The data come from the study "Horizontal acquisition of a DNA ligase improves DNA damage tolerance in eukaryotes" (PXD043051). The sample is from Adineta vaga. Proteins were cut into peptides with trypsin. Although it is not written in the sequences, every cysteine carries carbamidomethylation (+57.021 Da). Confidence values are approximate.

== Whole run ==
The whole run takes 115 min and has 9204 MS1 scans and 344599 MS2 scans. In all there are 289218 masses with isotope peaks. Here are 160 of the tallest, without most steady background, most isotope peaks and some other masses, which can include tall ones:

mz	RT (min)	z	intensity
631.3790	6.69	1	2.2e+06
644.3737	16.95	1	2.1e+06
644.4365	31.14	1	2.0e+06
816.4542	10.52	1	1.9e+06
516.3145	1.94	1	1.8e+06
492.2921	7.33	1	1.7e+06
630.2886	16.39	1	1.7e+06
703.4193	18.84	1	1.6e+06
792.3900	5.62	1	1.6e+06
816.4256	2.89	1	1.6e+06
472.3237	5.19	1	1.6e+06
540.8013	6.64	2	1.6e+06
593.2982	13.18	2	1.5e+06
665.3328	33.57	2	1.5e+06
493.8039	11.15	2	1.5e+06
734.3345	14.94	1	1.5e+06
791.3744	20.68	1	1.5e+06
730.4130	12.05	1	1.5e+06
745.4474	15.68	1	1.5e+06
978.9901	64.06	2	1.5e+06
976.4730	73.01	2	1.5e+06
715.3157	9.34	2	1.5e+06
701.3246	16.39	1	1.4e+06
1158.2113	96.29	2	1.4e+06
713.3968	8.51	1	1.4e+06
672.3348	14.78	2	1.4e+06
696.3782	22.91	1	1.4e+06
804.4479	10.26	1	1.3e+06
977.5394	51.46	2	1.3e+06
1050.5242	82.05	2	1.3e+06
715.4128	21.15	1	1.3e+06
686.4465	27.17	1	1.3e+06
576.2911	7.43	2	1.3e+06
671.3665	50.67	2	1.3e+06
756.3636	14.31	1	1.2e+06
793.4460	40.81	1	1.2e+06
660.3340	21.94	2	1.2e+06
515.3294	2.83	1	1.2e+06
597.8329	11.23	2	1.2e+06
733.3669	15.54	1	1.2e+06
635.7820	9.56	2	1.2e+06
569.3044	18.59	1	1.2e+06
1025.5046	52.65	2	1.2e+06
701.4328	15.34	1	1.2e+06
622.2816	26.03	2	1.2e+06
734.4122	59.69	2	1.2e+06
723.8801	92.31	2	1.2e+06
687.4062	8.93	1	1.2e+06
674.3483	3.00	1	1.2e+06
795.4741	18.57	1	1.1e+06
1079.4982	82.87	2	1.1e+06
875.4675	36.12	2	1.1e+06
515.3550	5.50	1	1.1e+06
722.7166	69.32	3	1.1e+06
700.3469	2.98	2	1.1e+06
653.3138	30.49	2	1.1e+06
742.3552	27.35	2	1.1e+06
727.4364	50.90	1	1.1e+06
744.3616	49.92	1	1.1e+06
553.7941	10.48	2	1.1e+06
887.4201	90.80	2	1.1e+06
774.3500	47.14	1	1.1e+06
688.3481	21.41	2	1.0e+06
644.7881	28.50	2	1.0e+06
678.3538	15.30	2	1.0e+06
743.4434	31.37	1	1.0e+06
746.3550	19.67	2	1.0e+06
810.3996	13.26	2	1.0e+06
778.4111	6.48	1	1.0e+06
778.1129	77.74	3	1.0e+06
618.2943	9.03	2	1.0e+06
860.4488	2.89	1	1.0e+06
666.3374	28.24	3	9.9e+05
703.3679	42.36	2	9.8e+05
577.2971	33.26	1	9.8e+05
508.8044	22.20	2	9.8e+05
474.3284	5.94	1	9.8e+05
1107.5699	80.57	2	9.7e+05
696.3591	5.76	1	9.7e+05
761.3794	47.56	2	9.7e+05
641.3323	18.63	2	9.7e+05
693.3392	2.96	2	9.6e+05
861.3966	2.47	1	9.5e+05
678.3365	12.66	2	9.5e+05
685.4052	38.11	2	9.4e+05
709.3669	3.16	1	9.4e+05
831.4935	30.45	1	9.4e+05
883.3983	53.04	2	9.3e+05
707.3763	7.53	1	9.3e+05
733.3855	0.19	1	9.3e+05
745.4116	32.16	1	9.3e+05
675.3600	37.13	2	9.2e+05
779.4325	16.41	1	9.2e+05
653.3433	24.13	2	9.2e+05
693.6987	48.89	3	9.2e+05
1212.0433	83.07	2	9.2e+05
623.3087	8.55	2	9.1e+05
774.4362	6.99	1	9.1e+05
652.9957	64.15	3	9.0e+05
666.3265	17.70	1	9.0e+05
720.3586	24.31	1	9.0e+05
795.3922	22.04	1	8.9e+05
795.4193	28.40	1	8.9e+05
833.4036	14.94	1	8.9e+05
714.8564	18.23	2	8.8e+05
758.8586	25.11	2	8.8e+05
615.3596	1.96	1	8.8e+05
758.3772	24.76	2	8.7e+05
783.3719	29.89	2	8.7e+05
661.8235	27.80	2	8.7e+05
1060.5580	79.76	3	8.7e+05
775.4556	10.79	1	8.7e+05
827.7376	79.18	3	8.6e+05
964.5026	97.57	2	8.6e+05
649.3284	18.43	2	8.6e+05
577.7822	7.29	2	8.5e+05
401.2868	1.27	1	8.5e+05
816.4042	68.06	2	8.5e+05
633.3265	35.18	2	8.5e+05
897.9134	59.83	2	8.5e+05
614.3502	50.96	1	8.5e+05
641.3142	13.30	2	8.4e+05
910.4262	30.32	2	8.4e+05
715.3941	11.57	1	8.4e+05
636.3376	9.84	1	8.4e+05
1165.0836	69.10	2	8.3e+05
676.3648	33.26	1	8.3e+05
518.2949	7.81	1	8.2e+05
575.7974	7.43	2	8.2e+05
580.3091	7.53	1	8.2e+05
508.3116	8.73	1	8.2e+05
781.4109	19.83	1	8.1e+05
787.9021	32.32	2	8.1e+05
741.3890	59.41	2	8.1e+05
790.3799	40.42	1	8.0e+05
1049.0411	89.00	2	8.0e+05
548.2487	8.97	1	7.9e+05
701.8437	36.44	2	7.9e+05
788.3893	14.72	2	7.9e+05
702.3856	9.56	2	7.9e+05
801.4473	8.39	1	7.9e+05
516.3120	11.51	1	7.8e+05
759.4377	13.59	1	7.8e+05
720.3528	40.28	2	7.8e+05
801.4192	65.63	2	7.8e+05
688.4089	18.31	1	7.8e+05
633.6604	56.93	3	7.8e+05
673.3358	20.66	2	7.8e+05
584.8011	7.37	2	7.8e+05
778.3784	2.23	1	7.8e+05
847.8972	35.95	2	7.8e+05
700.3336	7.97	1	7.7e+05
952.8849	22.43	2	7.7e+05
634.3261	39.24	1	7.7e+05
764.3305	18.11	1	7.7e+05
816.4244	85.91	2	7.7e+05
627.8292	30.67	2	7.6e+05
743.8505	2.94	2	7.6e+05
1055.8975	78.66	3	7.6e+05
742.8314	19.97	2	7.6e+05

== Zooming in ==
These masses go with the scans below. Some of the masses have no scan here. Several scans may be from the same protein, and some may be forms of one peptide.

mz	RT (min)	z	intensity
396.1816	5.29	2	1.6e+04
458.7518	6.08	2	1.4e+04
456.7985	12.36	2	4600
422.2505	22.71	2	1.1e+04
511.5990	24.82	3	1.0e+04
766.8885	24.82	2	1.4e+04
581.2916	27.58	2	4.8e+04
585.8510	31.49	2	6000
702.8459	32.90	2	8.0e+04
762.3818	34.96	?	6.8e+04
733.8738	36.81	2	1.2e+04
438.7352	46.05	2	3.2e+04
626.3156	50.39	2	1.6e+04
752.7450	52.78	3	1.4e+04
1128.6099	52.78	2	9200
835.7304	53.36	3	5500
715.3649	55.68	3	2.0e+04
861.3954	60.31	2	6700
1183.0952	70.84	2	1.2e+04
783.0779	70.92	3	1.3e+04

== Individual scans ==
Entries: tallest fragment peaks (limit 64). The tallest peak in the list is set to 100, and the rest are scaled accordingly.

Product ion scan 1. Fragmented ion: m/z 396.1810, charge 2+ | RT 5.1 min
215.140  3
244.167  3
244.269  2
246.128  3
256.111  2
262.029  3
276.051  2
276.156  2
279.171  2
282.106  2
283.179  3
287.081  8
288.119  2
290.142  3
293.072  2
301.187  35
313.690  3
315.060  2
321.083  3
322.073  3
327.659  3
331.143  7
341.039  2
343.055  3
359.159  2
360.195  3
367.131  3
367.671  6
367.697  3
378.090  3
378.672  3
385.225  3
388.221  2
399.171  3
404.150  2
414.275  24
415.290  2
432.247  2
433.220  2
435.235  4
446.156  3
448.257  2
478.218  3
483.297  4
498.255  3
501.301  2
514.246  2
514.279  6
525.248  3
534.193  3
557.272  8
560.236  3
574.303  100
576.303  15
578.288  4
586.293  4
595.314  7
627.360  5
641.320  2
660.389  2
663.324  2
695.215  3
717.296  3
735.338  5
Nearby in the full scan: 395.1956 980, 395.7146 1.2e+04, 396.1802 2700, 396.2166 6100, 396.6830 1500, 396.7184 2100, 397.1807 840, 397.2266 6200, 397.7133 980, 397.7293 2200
Suggested sequence: GCCIGPK
Posterior probability: 98%
Protein: 60S ribosomal protein L3 (EDS130_LOCUS36306, A0A815L746, Adineta ricciae)
Interpreted peaks:
ion	m/z
y2	244.167
y3-H2O	283.179
y3	301.187
internal CIG	331.143
y6-NH3 2+	359.159
y6 2+	367.671
b3	378.090
y4	414.275
y5-NH3	557.272
y5	574.303
y6-NH3	717.296

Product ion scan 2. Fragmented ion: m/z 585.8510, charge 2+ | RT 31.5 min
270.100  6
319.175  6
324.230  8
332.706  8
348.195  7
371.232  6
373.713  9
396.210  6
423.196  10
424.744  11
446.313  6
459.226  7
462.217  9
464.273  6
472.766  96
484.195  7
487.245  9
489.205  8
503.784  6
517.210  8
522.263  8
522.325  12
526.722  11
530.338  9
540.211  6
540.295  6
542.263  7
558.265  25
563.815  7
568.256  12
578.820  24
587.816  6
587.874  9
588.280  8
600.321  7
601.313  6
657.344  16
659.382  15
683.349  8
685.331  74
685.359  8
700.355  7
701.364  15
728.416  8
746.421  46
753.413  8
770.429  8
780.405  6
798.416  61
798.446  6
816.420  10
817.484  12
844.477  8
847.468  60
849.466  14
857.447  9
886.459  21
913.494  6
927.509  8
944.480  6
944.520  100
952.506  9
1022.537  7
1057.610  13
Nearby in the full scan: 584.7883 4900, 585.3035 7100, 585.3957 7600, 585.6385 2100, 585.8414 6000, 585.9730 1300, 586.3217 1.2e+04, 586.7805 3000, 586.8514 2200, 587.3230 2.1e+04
Suggested sequence: ILPTSHYVLK
Posterior probability: 99%
Protein: Dynactin subunit 6 (EDS130_LOCUS11979, A0A814CSD1, Adineta ricciae)
Interpreted peaks:
ion	m/z
b3	324.230
y6 2+	373.713
internal PTSH	423.196
y8 2+	472.766
b9-H2O 2+	503.784
y4	522.325
y5	659.382
internal PTSHYV	685.331
y6-H2O	728.416
y6	746.421
y7	847.468
y8-NH3	927.509
y8	944.520
y9	1057.610

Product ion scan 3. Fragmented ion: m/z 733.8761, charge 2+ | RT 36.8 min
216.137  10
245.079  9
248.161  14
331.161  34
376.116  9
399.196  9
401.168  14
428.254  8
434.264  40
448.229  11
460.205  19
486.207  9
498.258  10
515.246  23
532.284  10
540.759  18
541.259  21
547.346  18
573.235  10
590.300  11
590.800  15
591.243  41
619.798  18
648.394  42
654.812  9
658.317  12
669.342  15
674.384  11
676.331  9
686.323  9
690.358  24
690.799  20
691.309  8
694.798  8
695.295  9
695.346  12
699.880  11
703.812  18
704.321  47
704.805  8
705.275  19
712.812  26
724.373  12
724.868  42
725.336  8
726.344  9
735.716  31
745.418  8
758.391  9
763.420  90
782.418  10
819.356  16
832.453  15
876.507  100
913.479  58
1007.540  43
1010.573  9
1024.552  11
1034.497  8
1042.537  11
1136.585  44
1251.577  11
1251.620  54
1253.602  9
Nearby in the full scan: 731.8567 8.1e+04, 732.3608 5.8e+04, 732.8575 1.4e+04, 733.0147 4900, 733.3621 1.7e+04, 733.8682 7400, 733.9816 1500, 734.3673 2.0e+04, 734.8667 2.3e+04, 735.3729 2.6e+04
Suggested sequence: SKDEMIDTISVTK
Posterior probability: 99%
Protein: 60S ribosomal protein L3 (EDS130_LOCUS36306, A0A815L746, Adineta ricciae)
Interpreted peaks:
ion	m/z
b2	216.137
internal DE	245.079
y2	248.161
b3	331.161
internal DEM	376.116
y4	434.264
b4	460.205
y5	547.346
b5-H2O	573.235
b5	591.243
y6	648.394
a6	676.331
b6-H2O	686.323
y12 2+	690.358
b6	704.321
precursor-H2O 2+	724.868
y7-H2O	745.418
y7	763.420
b7	819.356
y8	876.507
y9	1007.540
y10	1136.585
y11	1251.620

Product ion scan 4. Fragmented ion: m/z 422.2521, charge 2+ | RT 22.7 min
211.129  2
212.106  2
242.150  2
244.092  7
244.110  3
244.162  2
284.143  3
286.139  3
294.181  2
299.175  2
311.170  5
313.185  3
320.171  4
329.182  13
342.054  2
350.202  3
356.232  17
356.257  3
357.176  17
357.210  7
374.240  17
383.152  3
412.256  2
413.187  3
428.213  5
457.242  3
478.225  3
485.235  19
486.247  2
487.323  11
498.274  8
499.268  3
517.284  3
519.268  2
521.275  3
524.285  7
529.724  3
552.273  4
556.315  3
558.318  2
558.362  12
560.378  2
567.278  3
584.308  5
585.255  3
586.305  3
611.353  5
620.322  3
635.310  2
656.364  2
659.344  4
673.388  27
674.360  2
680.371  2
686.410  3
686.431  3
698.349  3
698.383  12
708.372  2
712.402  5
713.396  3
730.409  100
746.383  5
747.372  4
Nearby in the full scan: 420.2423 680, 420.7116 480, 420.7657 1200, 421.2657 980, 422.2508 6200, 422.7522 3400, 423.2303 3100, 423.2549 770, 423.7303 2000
Suggested sequence: IGDAIQVK
Posterior probability: 85%
Next best: other (15%)
Protein: 60S ribosomal protein L3 (EDS130_LOCUS36306, A0A815L746, Adineta ricciae)
Interpreted peaks:
ion	m/z
internal IQ	242.150
internal GDA	244.092
y4 2+	244.162
b3	286.139
internal AIQ	313.185
a4	329.182
y3-H2O	356.232
b4	357.176
y3-NH3	357.210
y3	374.240
internal AIQV	412.256
internal DAIQ	428.213
y4	487.323
y5	558.362
y6-NH3	656.364
y6	673.388
y7-H2O	712.402
y7	730.409

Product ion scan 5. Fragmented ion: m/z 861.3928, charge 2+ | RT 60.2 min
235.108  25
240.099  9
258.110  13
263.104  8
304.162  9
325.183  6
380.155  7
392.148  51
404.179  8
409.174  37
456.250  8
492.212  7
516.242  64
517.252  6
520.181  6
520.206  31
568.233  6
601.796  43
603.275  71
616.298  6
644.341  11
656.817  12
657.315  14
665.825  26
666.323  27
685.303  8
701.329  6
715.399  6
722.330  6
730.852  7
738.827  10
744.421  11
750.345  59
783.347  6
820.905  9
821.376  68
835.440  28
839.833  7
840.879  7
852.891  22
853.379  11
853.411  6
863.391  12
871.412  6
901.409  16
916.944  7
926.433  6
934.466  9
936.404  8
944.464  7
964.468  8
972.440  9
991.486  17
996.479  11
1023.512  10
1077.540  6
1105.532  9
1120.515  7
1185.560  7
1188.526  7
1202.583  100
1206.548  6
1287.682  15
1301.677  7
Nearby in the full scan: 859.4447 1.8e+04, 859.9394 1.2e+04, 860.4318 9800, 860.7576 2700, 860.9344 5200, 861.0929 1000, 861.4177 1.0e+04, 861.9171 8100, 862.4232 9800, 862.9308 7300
Suggested sequence: DFEQPNGLAFSPDER
Posterior probability: 99%
Protein: SMP-30/Gluconolactonase/LRE-like region domain-containing protein (KXQ929_LOCUS32331, A0A819SRG9, Adineta steineri)
Interpreted peaks:
ion	m/z
a2	235.108
internal EQ-H2O	240.099
internal EQ	258.110
b2	263.104
y2	304.162
b3	392.148
a4	492.212
y4	516.242
b4	520.206
y11 2+	601.796
y5	603.275
y12-H2O 2+	656.817
y12-NH3 2+	657.315
y12 2+	665.825
y12 2+ 13C	666.323
y6	750.345
y7	821.376
precursor-NH3 2+	852.891
b8	901.409
y8	934.466
b9	972.440
y9	991.486
y10	1105.532
y11-NH3	1185.560
b11-H2O	1188.526
y11	1202.583
b11	1206.548

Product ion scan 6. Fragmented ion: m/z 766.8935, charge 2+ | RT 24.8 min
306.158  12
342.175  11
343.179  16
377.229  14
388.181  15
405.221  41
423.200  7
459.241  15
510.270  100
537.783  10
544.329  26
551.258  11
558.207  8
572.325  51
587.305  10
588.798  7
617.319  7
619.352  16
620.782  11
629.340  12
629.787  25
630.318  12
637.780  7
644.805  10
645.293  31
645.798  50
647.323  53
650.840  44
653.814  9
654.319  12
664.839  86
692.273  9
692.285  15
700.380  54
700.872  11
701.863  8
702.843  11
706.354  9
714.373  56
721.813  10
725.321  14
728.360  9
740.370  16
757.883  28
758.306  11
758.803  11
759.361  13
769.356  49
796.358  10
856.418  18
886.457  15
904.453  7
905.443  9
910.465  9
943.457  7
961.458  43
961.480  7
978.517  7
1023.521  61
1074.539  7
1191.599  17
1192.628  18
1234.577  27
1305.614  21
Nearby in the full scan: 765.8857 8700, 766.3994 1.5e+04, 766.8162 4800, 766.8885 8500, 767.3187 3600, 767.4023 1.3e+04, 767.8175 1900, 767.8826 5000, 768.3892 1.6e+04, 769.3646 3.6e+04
Suggested sequence: KVACIGAWHPAHVS
Posterior probability: 99%
Protein: 60S ribosomal protein L3 (EDS130_LOCUS36306, A0A815L746, Adineta ricciae)
Interpreted peaks:
ion	m/z
internal HPA	306.158
y3	342.175
internal PAHV	405.221
b4	459.241
y5	510.270
y10 2+	537.783
a5	544.329
b5	572.325
b11-H2O 2+	587.305
b6	629.340
y6	647.323
b12 2+	664.839
b7	700.380
y13 2+	702.843
b13 2+	714.373
precursor-H2O 2+	757.883
b8	886.457
y8	904.453
y9-H2O	943.457
y9	961.458
b9	1023.521
y10	1074.539
b11	1191.599
y11	1234.577
y12	1305.614

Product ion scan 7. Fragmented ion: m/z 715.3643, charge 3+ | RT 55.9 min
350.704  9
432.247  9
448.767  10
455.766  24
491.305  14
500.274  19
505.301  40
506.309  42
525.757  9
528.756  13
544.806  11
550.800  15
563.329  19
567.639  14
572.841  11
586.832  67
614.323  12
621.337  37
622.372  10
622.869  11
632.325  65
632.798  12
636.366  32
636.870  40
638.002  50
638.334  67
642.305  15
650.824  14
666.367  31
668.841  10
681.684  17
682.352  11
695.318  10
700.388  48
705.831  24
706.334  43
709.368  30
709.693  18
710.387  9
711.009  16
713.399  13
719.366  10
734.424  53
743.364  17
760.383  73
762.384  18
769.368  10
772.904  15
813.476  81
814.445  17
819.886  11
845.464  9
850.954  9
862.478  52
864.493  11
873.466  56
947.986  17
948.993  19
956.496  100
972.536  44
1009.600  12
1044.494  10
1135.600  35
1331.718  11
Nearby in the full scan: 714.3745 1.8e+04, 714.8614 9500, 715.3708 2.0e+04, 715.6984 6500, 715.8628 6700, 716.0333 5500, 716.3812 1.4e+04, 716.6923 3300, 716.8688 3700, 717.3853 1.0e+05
Suggested sequence: TMPDRPAFQTHQLDFLAR
Posterior probability: 90%
Protein: Dynactin subunit 6 (EDS130_LOCUS11979, A0A814CSD1, Adineta ricciae)
Interpreted peaks:
ion	m/z
y8 2+	500.274
y4	506.309
y9 2+	550.800
y5	621.337
b11-H2O 2+	632.798
y16 3+	638.002
y16 3+ 13C	638.334
y17 3+	681.684
b12 2+	705.831
precursor-H2O 3+	709.368
precursor-NH3 3+	709.693
y6	734.424
b13 2+	762.384
b7	769.368
b14 2+	819.886
y7-NH3	845.464
y7	862.478
y16-NH3 2+	947.986
y16 2+	956.496
b9	1044.494

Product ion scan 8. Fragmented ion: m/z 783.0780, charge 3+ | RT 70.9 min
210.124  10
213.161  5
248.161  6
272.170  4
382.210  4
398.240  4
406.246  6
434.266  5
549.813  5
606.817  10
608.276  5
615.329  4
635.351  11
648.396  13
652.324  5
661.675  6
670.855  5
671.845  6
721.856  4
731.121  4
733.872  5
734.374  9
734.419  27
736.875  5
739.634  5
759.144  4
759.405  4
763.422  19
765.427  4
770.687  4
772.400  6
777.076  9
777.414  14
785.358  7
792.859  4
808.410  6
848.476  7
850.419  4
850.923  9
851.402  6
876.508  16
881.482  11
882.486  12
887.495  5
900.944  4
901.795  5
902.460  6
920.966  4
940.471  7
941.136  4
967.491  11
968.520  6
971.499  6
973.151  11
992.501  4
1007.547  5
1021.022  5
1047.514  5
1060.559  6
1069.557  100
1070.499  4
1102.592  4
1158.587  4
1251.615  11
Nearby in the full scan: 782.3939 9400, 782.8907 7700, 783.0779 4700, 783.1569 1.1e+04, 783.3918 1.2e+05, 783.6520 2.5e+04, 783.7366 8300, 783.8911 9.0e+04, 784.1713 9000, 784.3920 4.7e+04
Suggested sequence: unidentified

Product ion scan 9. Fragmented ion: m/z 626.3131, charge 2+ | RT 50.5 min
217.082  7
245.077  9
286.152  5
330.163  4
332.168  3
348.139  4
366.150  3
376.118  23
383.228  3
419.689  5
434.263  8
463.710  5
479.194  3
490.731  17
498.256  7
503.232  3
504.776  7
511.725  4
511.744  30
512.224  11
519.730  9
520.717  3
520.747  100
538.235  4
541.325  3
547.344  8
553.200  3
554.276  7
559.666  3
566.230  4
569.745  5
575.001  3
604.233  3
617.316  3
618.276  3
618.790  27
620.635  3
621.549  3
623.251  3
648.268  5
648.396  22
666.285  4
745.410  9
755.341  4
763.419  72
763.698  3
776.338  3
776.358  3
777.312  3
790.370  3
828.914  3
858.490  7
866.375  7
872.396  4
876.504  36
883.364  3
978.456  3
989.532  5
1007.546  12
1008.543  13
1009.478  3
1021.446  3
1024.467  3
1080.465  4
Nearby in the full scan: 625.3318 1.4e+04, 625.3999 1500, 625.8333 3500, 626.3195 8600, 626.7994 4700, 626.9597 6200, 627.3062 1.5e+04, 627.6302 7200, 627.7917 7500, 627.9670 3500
Compared with scan 3, this peptide measures about 215.13 Da lighter. The peaks in common include that scan's y4, y5, y6, y7, y8 and y9. Shifted by that mass: that scan's b4 to 245.077 (b2 here), b5 to 376.118 (b3 here), b7 to 604.233 (b5 here).
Suggested sequence: DEMIDTISVTK
Posterior probability: 99%
Protein: 60S ribosomal protein L3 (EDS130_LOCUS36306, A0A815L746, Adineta ricciae)
Interpreted peaks:
ion	m/z
a2	217.082
b2	245.077
b3	376.118
y4	434.263
y5	547.344
b5	604.233
y6	648.396
y7-H2O	745.410
y7	763.419
y8-H2O	858.490
y8	876.504
y9-H2O	989.532
y9	1007.546
y9 13C	1008.543

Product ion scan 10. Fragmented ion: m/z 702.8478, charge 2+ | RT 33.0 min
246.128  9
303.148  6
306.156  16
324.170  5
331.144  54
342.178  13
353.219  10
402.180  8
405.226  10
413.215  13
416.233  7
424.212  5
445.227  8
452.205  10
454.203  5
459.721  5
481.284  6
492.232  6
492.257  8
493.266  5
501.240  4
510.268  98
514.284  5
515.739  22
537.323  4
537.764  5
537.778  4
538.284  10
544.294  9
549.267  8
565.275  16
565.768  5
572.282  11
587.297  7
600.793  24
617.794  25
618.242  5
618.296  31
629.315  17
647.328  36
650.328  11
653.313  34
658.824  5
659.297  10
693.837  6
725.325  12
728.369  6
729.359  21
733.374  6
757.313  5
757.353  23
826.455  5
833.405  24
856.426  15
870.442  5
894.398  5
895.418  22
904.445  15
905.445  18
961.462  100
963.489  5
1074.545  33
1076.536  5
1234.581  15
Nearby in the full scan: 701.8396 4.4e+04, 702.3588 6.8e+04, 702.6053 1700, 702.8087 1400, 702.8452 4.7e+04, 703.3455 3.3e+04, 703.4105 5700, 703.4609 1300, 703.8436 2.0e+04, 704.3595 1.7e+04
Compared with scan 6, the neutral mass is about 128.09 Da lighter. Shared peaks include that scan's y3, y5, y6, y8, y9, y10, y10 2+ and y11. Moved by the same mass, divided by the ion's charge: that scan's b4 to 331.144 (b3 here), b7 to 572.282 (b6 here), b9 to 895.418 (b8 here), b12 2+ to 600.793 (b11 2+ here), b13 2+ to 650.328 (b12 2+ here).
Suggested sequence: VACIGAWHPAHVS
Posterior probability: 99%
Protein: 60S ribosomal protein L3 (EDS130_LOCUS36306, A0A815L746, Adineta ricciae)
Interpreted peaks:
ion	m/z
a3	303.148
internal HPA	306.156
y6 2+	324.170
b3	331.144
y3	342.178
internal ACIG	402.180
internal PAHV	405.226
y4	413.215
internal GAWH	452.205
y5-H2O	492.257
y5	510.268
y10 2+	537.778
a6	544.294
b6	572.282
b11 2+	600.793
y11 2+	617.794
y11 2+ 13C	618.296
y6-H2O	629.315
y6	647.328
b12 2+	650.328
y12 2+	653.313
precursor-H2O 2+	693.837
y7	833.405
b8	895.418
y8	904.445
y9	961.462
y10	1074.545
y11	1234.581

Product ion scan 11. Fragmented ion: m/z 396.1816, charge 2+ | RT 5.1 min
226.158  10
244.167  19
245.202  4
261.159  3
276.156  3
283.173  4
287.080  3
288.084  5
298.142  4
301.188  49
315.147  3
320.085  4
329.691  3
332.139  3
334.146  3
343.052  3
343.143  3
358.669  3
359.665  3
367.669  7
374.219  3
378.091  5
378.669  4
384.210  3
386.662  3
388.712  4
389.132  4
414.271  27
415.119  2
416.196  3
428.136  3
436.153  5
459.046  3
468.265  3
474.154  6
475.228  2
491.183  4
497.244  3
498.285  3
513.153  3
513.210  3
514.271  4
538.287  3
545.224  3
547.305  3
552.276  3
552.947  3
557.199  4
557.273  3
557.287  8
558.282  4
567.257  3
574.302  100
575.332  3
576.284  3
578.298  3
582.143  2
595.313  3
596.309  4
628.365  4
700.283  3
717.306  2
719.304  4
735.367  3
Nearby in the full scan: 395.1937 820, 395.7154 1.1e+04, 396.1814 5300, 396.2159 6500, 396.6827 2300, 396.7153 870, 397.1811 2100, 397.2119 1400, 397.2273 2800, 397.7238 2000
The same precursor as scan 1 and at about the same time. Recurring here: scan 1's b3, y2, y3, y4, y5 and y6 2+.
Suggested sequence: GCCIGPK
Posterior probability: 99%
Protein: 60S ribosomal protein L3 (EDS130_LOCUS36306, A0A815L746, Adineta ricciae)
Interpreted peaks:
ion	m/z
y2-H2O	226.158
y2	244.167
y3	301.188
y6 2+	367.669
b3	378.091
y4	414.271
b4	491.183
y5-NH3	557.273
y5	574.302
y6-NH3	717.306

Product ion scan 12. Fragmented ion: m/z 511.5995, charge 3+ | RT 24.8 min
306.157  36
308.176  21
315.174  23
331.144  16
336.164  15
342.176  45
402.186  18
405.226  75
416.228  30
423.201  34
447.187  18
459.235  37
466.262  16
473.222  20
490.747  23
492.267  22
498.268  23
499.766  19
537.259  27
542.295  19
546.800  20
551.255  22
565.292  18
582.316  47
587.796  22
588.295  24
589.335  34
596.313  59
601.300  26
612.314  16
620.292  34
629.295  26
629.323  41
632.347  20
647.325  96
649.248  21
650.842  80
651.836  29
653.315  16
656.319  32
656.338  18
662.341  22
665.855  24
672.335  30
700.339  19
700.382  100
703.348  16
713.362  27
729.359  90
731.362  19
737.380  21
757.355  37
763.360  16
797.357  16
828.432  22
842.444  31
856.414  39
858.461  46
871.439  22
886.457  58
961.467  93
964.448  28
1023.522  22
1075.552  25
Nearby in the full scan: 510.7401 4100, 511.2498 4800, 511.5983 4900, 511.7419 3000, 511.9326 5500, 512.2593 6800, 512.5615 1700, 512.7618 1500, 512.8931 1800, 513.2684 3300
Same neutral mass as scan 6, in a different charge state and at about the same time. Recurring here: scan 6's b4, b7, b8, b9, y3, y6 and y9.
Suggested sequence: KVACIGAWHPAHVS
Posterior probability: 99%
Protein: 60S ribosomal protein L3 (EDS130_LOCUS36306, A0A815L746, Adineta ricciae)
Interpreted peaks:
ion	m/z
internal HPA	306.157
b6 2+	315.174
internal VAC	331.144
y3	342.176
internal PAHV	405.226
b4	459.235
b11-NH3 2+	587.796
b11-NH3 2+ 13C	588.295
b11 2+	596.313
b6-NH3	612.314
y6-H2O	629.323
y6	647.325
y12 2+	653.315
b12-NH3 2+	656.319
b7	700.382
a8	858.461
b8	886.457
y9	961.467
b9	1023.522

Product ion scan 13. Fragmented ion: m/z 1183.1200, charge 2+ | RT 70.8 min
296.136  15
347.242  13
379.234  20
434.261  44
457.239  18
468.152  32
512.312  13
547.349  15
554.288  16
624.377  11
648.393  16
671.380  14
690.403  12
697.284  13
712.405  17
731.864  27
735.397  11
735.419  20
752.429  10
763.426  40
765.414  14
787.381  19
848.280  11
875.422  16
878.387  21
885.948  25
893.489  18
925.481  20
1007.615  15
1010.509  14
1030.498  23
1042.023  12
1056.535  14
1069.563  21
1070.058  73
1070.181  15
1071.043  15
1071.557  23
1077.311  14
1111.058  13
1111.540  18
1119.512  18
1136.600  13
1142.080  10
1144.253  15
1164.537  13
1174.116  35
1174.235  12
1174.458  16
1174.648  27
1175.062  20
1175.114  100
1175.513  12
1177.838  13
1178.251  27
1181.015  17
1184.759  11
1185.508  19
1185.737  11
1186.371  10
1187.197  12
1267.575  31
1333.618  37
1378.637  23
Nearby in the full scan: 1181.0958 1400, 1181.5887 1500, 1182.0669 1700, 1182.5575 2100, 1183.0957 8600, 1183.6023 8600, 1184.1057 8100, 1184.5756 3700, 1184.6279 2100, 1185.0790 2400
Relative to scan 3, this peptide measures about 898.49 Da heavier. The peaks in common include that scan's y4, y5, y6, y7 and y10.
Suggested sequence: QVPVTQVFSKDEMIDTISVTK
Posterior probability: 90%
Protein: 60S ribosomal protein L3 (EDS130_LOCUS36306, A0A815L746, Adineta ricciae)
Interpreted peaks:
ion	m/z
y4	434.261
y5	547.349
y6	648.393
b7-NH3	735.397
b7	752.429
y7	763.426
y19 2+	1069.563
y10	1136.600
precursor-H2O 2+	1174.116

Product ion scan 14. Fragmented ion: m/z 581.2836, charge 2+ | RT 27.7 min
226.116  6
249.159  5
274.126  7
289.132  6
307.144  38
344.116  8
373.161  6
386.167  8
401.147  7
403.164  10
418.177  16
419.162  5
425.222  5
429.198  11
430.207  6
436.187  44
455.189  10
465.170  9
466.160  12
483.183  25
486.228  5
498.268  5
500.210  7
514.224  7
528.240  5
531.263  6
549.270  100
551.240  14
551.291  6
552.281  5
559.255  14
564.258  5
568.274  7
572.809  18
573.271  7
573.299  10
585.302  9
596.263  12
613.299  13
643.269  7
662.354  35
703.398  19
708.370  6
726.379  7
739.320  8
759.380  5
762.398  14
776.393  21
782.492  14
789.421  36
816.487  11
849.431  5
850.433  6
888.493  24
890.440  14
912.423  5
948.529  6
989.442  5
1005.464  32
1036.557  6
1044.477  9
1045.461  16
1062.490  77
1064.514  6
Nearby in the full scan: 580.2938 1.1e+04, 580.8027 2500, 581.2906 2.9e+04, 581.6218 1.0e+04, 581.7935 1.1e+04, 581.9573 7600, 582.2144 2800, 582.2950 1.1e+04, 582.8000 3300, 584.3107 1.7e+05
Suggested sequence: VGDNNILECK
Posterior probability: 99%
Protein: Dynactin subunit 6 (EDS130_LOCUS11979, A0A814CSD1, Adineta ricciae)
Interpreted peaks:
ion	m/z
y2-H2O	289.132
y2	307.144
b4	386.167
internal LEC	403.164
y3-H2O	418.177
y3-NH3	419.162
y3	436.187
b5-NH3	483.183
b5	500.210
y4-H2O	531.263
y4	549.270
a6	585.302
b6-NH3	596.263
b6	613.299
y5	662.354
b7-H2O	708.370
b7	726.379
y6	776.393
y7	890.440
y8	1005.464
y9-H2O	1044.477
y9-NH3	1045.461
y9	1062.490

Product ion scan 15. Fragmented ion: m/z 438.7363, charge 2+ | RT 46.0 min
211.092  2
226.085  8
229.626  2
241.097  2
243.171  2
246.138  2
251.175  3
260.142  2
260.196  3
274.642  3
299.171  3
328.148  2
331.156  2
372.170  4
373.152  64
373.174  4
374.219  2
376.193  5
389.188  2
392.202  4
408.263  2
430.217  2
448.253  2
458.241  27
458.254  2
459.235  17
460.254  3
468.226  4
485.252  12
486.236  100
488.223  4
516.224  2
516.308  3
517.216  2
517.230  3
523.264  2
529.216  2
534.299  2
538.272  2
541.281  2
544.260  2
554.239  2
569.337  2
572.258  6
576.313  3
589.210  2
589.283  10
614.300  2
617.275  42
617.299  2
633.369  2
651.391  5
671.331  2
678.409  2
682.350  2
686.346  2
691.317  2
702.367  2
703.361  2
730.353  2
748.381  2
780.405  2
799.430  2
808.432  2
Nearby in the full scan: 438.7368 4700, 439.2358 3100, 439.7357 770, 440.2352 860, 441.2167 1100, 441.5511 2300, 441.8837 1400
Suggested sequence: QD(-h2o)FIMIK
Posterior probability: 40%
Next best: other (60%)
Protein: 60S ribosomal protein L3 (EDS130_LOCUS36306, A0A815L746, Adineta ricciae), if the peptide is right
Interpreted peaks:
ion	m/z
b2	226.085
y2-NH3	243.171
y2	260.196
b3	373.152
internal FIM	392.202
precursor-NH3 2+	430.217
a4	458.241
b4-H2O	468.226
b4	486.236
a5	589.283
b5	617.275
y5	651.391
a6	702.367
b6	730.353

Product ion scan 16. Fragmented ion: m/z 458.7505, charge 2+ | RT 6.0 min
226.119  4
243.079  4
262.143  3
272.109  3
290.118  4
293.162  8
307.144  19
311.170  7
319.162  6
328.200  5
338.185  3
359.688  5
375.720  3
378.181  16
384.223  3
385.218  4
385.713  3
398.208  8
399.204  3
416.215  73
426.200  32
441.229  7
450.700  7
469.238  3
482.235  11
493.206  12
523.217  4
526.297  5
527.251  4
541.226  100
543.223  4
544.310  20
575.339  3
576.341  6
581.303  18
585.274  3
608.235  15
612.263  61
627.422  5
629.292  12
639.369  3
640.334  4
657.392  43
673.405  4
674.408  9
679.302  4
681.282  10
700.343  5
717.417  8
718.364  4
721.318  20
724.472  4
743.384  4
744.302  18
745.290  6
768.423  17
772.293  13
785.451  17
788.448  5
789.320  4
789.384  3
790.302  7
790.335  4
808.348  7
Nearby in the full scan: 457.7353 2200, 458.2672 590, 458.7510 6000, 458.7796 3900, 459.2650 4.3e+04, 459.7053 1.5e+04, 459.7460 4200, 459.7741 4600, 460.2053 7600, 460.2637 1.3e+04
Suggested sequence: MQLKPGDK
Posterior probability: 99%
Protein: Methyltransferase (XAT740_LOCUS144, A0A813P9Z6, Adineta ricciae)
Interpreted peaks:
ion	m/z
b2-NH3	243.079
y2	262.143
y3	319.162
y7-H2O 2+	384.223
y4-H2O	398.208
y4	416.215
y5-H2O	526.297
y5	544.310
y6	657.392
y7-NH3	768.423
y7	785.451

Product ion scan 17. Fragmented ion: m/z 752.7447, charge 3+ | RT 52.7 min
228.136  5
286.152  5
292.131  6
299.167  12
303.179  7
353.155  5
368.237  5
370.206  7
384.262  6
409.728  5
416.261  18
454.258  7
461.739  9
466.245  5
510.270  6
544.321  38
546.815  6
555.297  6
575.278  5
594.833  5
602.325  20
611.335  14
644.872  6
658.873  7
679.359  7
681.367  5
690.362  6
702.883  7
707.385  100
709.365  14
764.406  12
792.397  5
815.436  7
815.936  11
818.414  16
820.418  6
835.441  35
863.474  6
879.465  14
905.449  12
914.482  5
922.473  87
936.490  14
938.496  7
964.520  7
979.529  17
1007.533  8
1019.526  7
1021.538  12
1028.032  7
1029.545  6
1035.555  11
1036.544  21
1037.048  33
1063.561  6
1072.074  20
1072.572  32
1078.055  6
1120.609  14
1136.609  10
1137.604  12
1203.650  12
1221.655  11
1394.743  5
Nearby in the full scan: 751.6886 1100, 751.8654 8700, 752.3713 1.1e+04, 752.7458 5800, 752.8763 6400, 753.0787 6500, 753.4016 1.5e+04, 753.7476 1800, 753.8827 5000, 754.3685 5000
Suggested sequence: IANLSGAHVTGVTISQYQIQR
Posterior probability: 99%
Protein: Methyltransferase (XAT740_LOCUS144, A0A813P9Z6, Adineta ricciae)
Interpreted peaks:
ion	m/z
internal NL	228.136
y2-NH3	286.152
internal QY	292.131
b3	299.167
y2	303.179
internal SGAH	353.155
internal QIQ	370.206
y3	416.261
y7 2+	461.739
y4	544.321
b13-H2O 2+	602.325
b13 2+	611.335
b14-H2O 2+	658.873
y5-NH3	690.362
b15-NH3 2+	702.883
y5	707.385
b8	764.406
y14 2+	815.436
y14 2+ 13C	815.936
y6-NH3	818.414
y6	835.441
b9	863.474
y16 2+	879.465
y7-NH3	905.449
y17-NH3 2+	914.482
y7	922.473
b10	964.520
y18 2+	979.529
b11	1021.538
y19-NH3 2+	1028.032
y8	1035.555
y19 2+	1036.544
y19 2+ 13C	1037.048
y20-NH3 2+	1063.561
y20 2+	1072.074
y20 2+ 13C	1072.572
b12	1120.609
y9	1136.609
y9 13C	1137.604
b13-H2O	1203.650
b13	1221.655

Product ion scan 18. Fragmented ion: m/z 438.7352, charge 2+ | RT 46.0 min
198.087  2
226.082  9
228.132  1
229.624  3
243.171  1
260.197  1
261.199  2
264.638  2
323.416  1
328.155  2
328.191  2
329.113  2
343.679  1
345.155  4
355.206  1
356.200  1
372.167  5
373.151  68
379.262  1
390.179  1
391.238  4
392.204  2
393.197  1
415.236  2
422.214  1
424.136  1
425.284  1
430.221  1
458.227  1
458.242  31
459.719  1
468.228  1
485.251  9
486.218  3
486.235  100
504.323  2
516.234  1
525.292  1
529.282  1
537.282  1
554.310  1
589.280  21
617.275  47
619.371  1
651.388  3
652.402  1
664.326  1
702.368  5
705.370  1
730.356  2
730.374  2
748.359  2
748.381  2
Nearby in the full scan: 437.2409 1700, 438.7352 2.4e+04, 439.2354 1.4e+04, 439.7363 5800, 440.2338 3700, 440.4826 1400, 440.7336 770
Suggested sequence: QD(-h2o)FIMIK
Posterior probability: 85%
Next best: other (15%)
Protein: 60S ribosomal protein L3 (EDS130_LOCUS36306, A0A815L746, Adineta ricciae)
Interpreted peaks:
ion	m/z
a2	198.087
b2	226.082
y2-NH3	243.171
y2	260.197
a3	345.155
b3	373.151
y3	391.238
precursor-NH3 2+	430.221
a4	458.242
b4-H2O	468.228
b4	486.235
y4	504.323
a5	589.280
b5	617.275
y5	651.388
a6	702.368
b6	730.356

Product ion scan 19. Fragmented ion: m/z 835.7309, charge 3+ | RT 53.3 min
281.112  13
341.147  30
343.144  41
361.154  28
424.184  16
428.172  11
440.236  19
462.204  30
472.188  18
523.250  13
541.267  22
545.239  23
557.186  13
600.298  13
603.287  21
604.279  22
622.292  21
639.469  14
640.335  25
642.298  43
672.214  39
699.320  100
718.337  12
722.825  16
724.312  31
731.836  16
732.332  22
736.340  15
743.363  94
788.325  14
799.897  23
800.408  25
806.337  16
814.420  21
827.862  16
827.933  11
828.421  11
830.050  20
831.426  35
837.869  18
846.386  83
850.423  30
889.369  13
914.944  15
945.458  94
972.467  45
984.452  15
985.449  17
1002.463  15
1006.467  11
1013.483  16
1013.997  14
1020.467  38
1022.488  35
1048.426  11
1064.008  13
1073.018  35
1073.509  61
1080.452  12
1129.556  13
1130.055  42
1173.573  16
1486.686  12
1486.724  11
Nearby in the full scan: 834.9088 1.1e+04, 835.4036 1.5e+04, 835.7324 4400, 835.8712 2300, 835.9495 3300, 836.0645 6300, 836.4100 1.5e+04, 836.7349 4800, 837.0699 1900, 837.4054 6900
Suggested sequence: CSLTTDEVLPEN(deam)TVVFGSDHQR
Posterior probability: 60%
Next best: CSLTTDEVLPENTVVFGSDHQR selected as M+1 (25%)
A deamidated peptide is hard to tell from a heavier isotope of the unmodified one.
Protein: Dynactin subunit 6 (EDS130_LOCUS11979, A0A814CSD1, Adineta ricciae)
Interpreted peaks, taking the likeliest candidate:
ion	m/z
b3-H2O	343.144
b3	361.154
y3	440.236
b4	462.204
b5-H2O	545.239
y11-NH3 2+	622.292
y5	642.298
y6	699.320
y14 2+	800.408
precursor-NH3 3+	830.050
y7	846.386
y8	945.458
y18-H2O 2+	1013.483
y18 2+	1022.488
y19-H2O 2+	1064.008
y19 2+	1073.018
y20 2+	1129.556
y13	1486.686

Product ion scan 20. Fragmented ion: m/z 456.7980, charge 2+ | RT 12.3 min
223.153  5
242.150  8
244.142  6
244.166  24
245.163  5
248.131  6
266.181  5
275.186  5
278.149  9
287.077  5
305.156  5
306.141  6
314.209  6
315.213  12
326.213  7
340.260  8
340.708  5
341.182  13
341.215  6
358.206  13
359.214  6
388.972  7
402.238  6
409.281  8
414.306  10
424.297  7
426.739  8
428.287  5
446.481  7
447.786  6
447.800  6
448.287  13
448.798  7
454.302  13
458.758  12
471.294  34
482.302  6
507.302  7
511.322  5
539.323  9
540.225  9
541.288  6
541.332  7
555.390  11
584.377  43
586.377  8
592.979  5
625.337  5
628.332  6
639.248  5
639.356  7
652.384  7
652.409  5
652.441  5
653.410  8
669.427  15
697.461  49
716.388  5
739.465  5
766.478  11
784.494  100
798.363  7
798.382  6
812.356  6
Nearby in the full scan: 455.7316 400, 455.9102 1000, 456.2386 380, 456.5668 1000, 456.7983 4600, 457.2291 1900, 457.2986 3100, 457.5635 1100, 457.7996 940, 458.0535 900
Suggested sequence: KSLILNPK
Posterior probability: 99%
Protein: 60S ribosomal protein L3 (EDS130_LOCUS36306, A0A815L746, Adineta ricciae)
Interpreted peaks:
ion	m/z
y2	244.166
internal SLI	314.209
b6-H2O 2+	326.213
internal LIL	340.260
y3-NH3	341.182
y3	358.206
b4-H2O	424.297
precursor-H2O 2+	447.786
precursor-NH3 2+	448.287
internal LILN	454.302
y4	471.294
b5	555.390
y5	584.377
b6-NH3	652.409
b6	669.427
y6	697.461
b7	766.478
y7	784.494

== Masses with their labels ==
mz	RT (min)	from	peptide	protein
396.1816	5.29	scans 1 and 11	GCCIGPK	60S ribosomal protein L3 (A0A815L746)
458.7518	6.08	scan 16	MQLKPGDK	Methyltransferase (A0A813P9Z6)
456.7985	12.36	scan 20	KSLILNPK	60S ribosomal protein L3 (A0A815L746)
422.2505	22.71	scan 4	IGDAIQVK	60S ribosomal protein L3 (A0A815L746)
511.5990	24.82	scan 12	KVACIGAWHPAHVS	60S ribosomal protein L3 (A0A815L746)
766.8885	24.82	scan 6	KVACIGAWHPAHVS	60S ribosomal protein L3 (A0A815L746)
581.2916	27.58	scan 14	VGDNNILECK	Dynactin subunit 6 (A0A814CSD1)
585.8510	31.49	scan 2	ILPTSHYVLK	Dynactin subunit 6 (A0A814CSD1)
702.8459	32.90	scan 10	VACIGAWHPAHVS	60S ribosomal protein L3 (A0A815L746)
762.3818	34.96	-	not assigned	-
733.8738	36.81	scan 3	SKDEMIDTISVTK	60S ribosomal protein L3 (A0A815L746)
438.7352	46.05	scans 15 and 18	QD(-h2o)FIMIK	60S ribosomal protein L3 (A0A815L746)
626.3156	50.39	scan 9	DEMIDTISVTK	60S ribosomal protein L3 (A0A815L746)
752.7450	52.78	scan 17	IANLSGAHVTGVTISQYQIQR	Methyltransferase (A0A813P9Z6)
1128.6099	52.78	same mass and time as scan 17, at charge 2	IANLSGAHVTGVTISQYQIQR	Methyltransferase (A0A813P9Z6)
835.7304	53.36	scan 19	CSLTTDEVLPEN(deam)TVVFGSDHQR (uncertain)	Dynactin subunit 6 (A0A814CSD1)
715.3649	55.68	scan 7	TMPDRPAFQTHQLDFLAR	Dynactin subunit 6 (A0A814CSD1)
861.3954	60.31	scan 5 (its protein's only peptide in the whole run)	DFEQPNGLAFSPDER	SMP-30/Gluconolactonase/LRE-like region domain-containing protein (A0A819SRG9) (rests on one peptide)
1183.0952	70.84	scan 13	QVPVTQVFSKDEMIDTISVTK	60S ribosomal protein L3 (A0A815L746)
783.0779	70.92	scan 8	not assigned	-

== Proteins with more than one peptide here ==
- Scans 1, 3, 4, 6, 9, 10, 11, 12, 13, 18 and 20: 9 peptides of 60S ribosomal protein L3 (EDS130_LOCUS36306, A0A815L746, Adineta ricciae). These scans cover residues 204-224, 250-263, 287-294, 328-341 and 349-356 of its 417 residues. Scan 15 may belong here too.
- Scans 2, 7, 14 and 19: 4 peptides of Dynactin subunit 6 (EDS130_LOCUS11979, A0A814CSD1, Adineta ricciae). These scans cover residues 102-111, 130-151 and 153-180 of its 191 residues.
- Scans 16 and 17: 2 peptides of Methyltransferase (XAT740_LOCUS144, A0A813P9Z6, Adineta ricciae). These scans cover residues 87-94 and 109-129 of its 329 residues.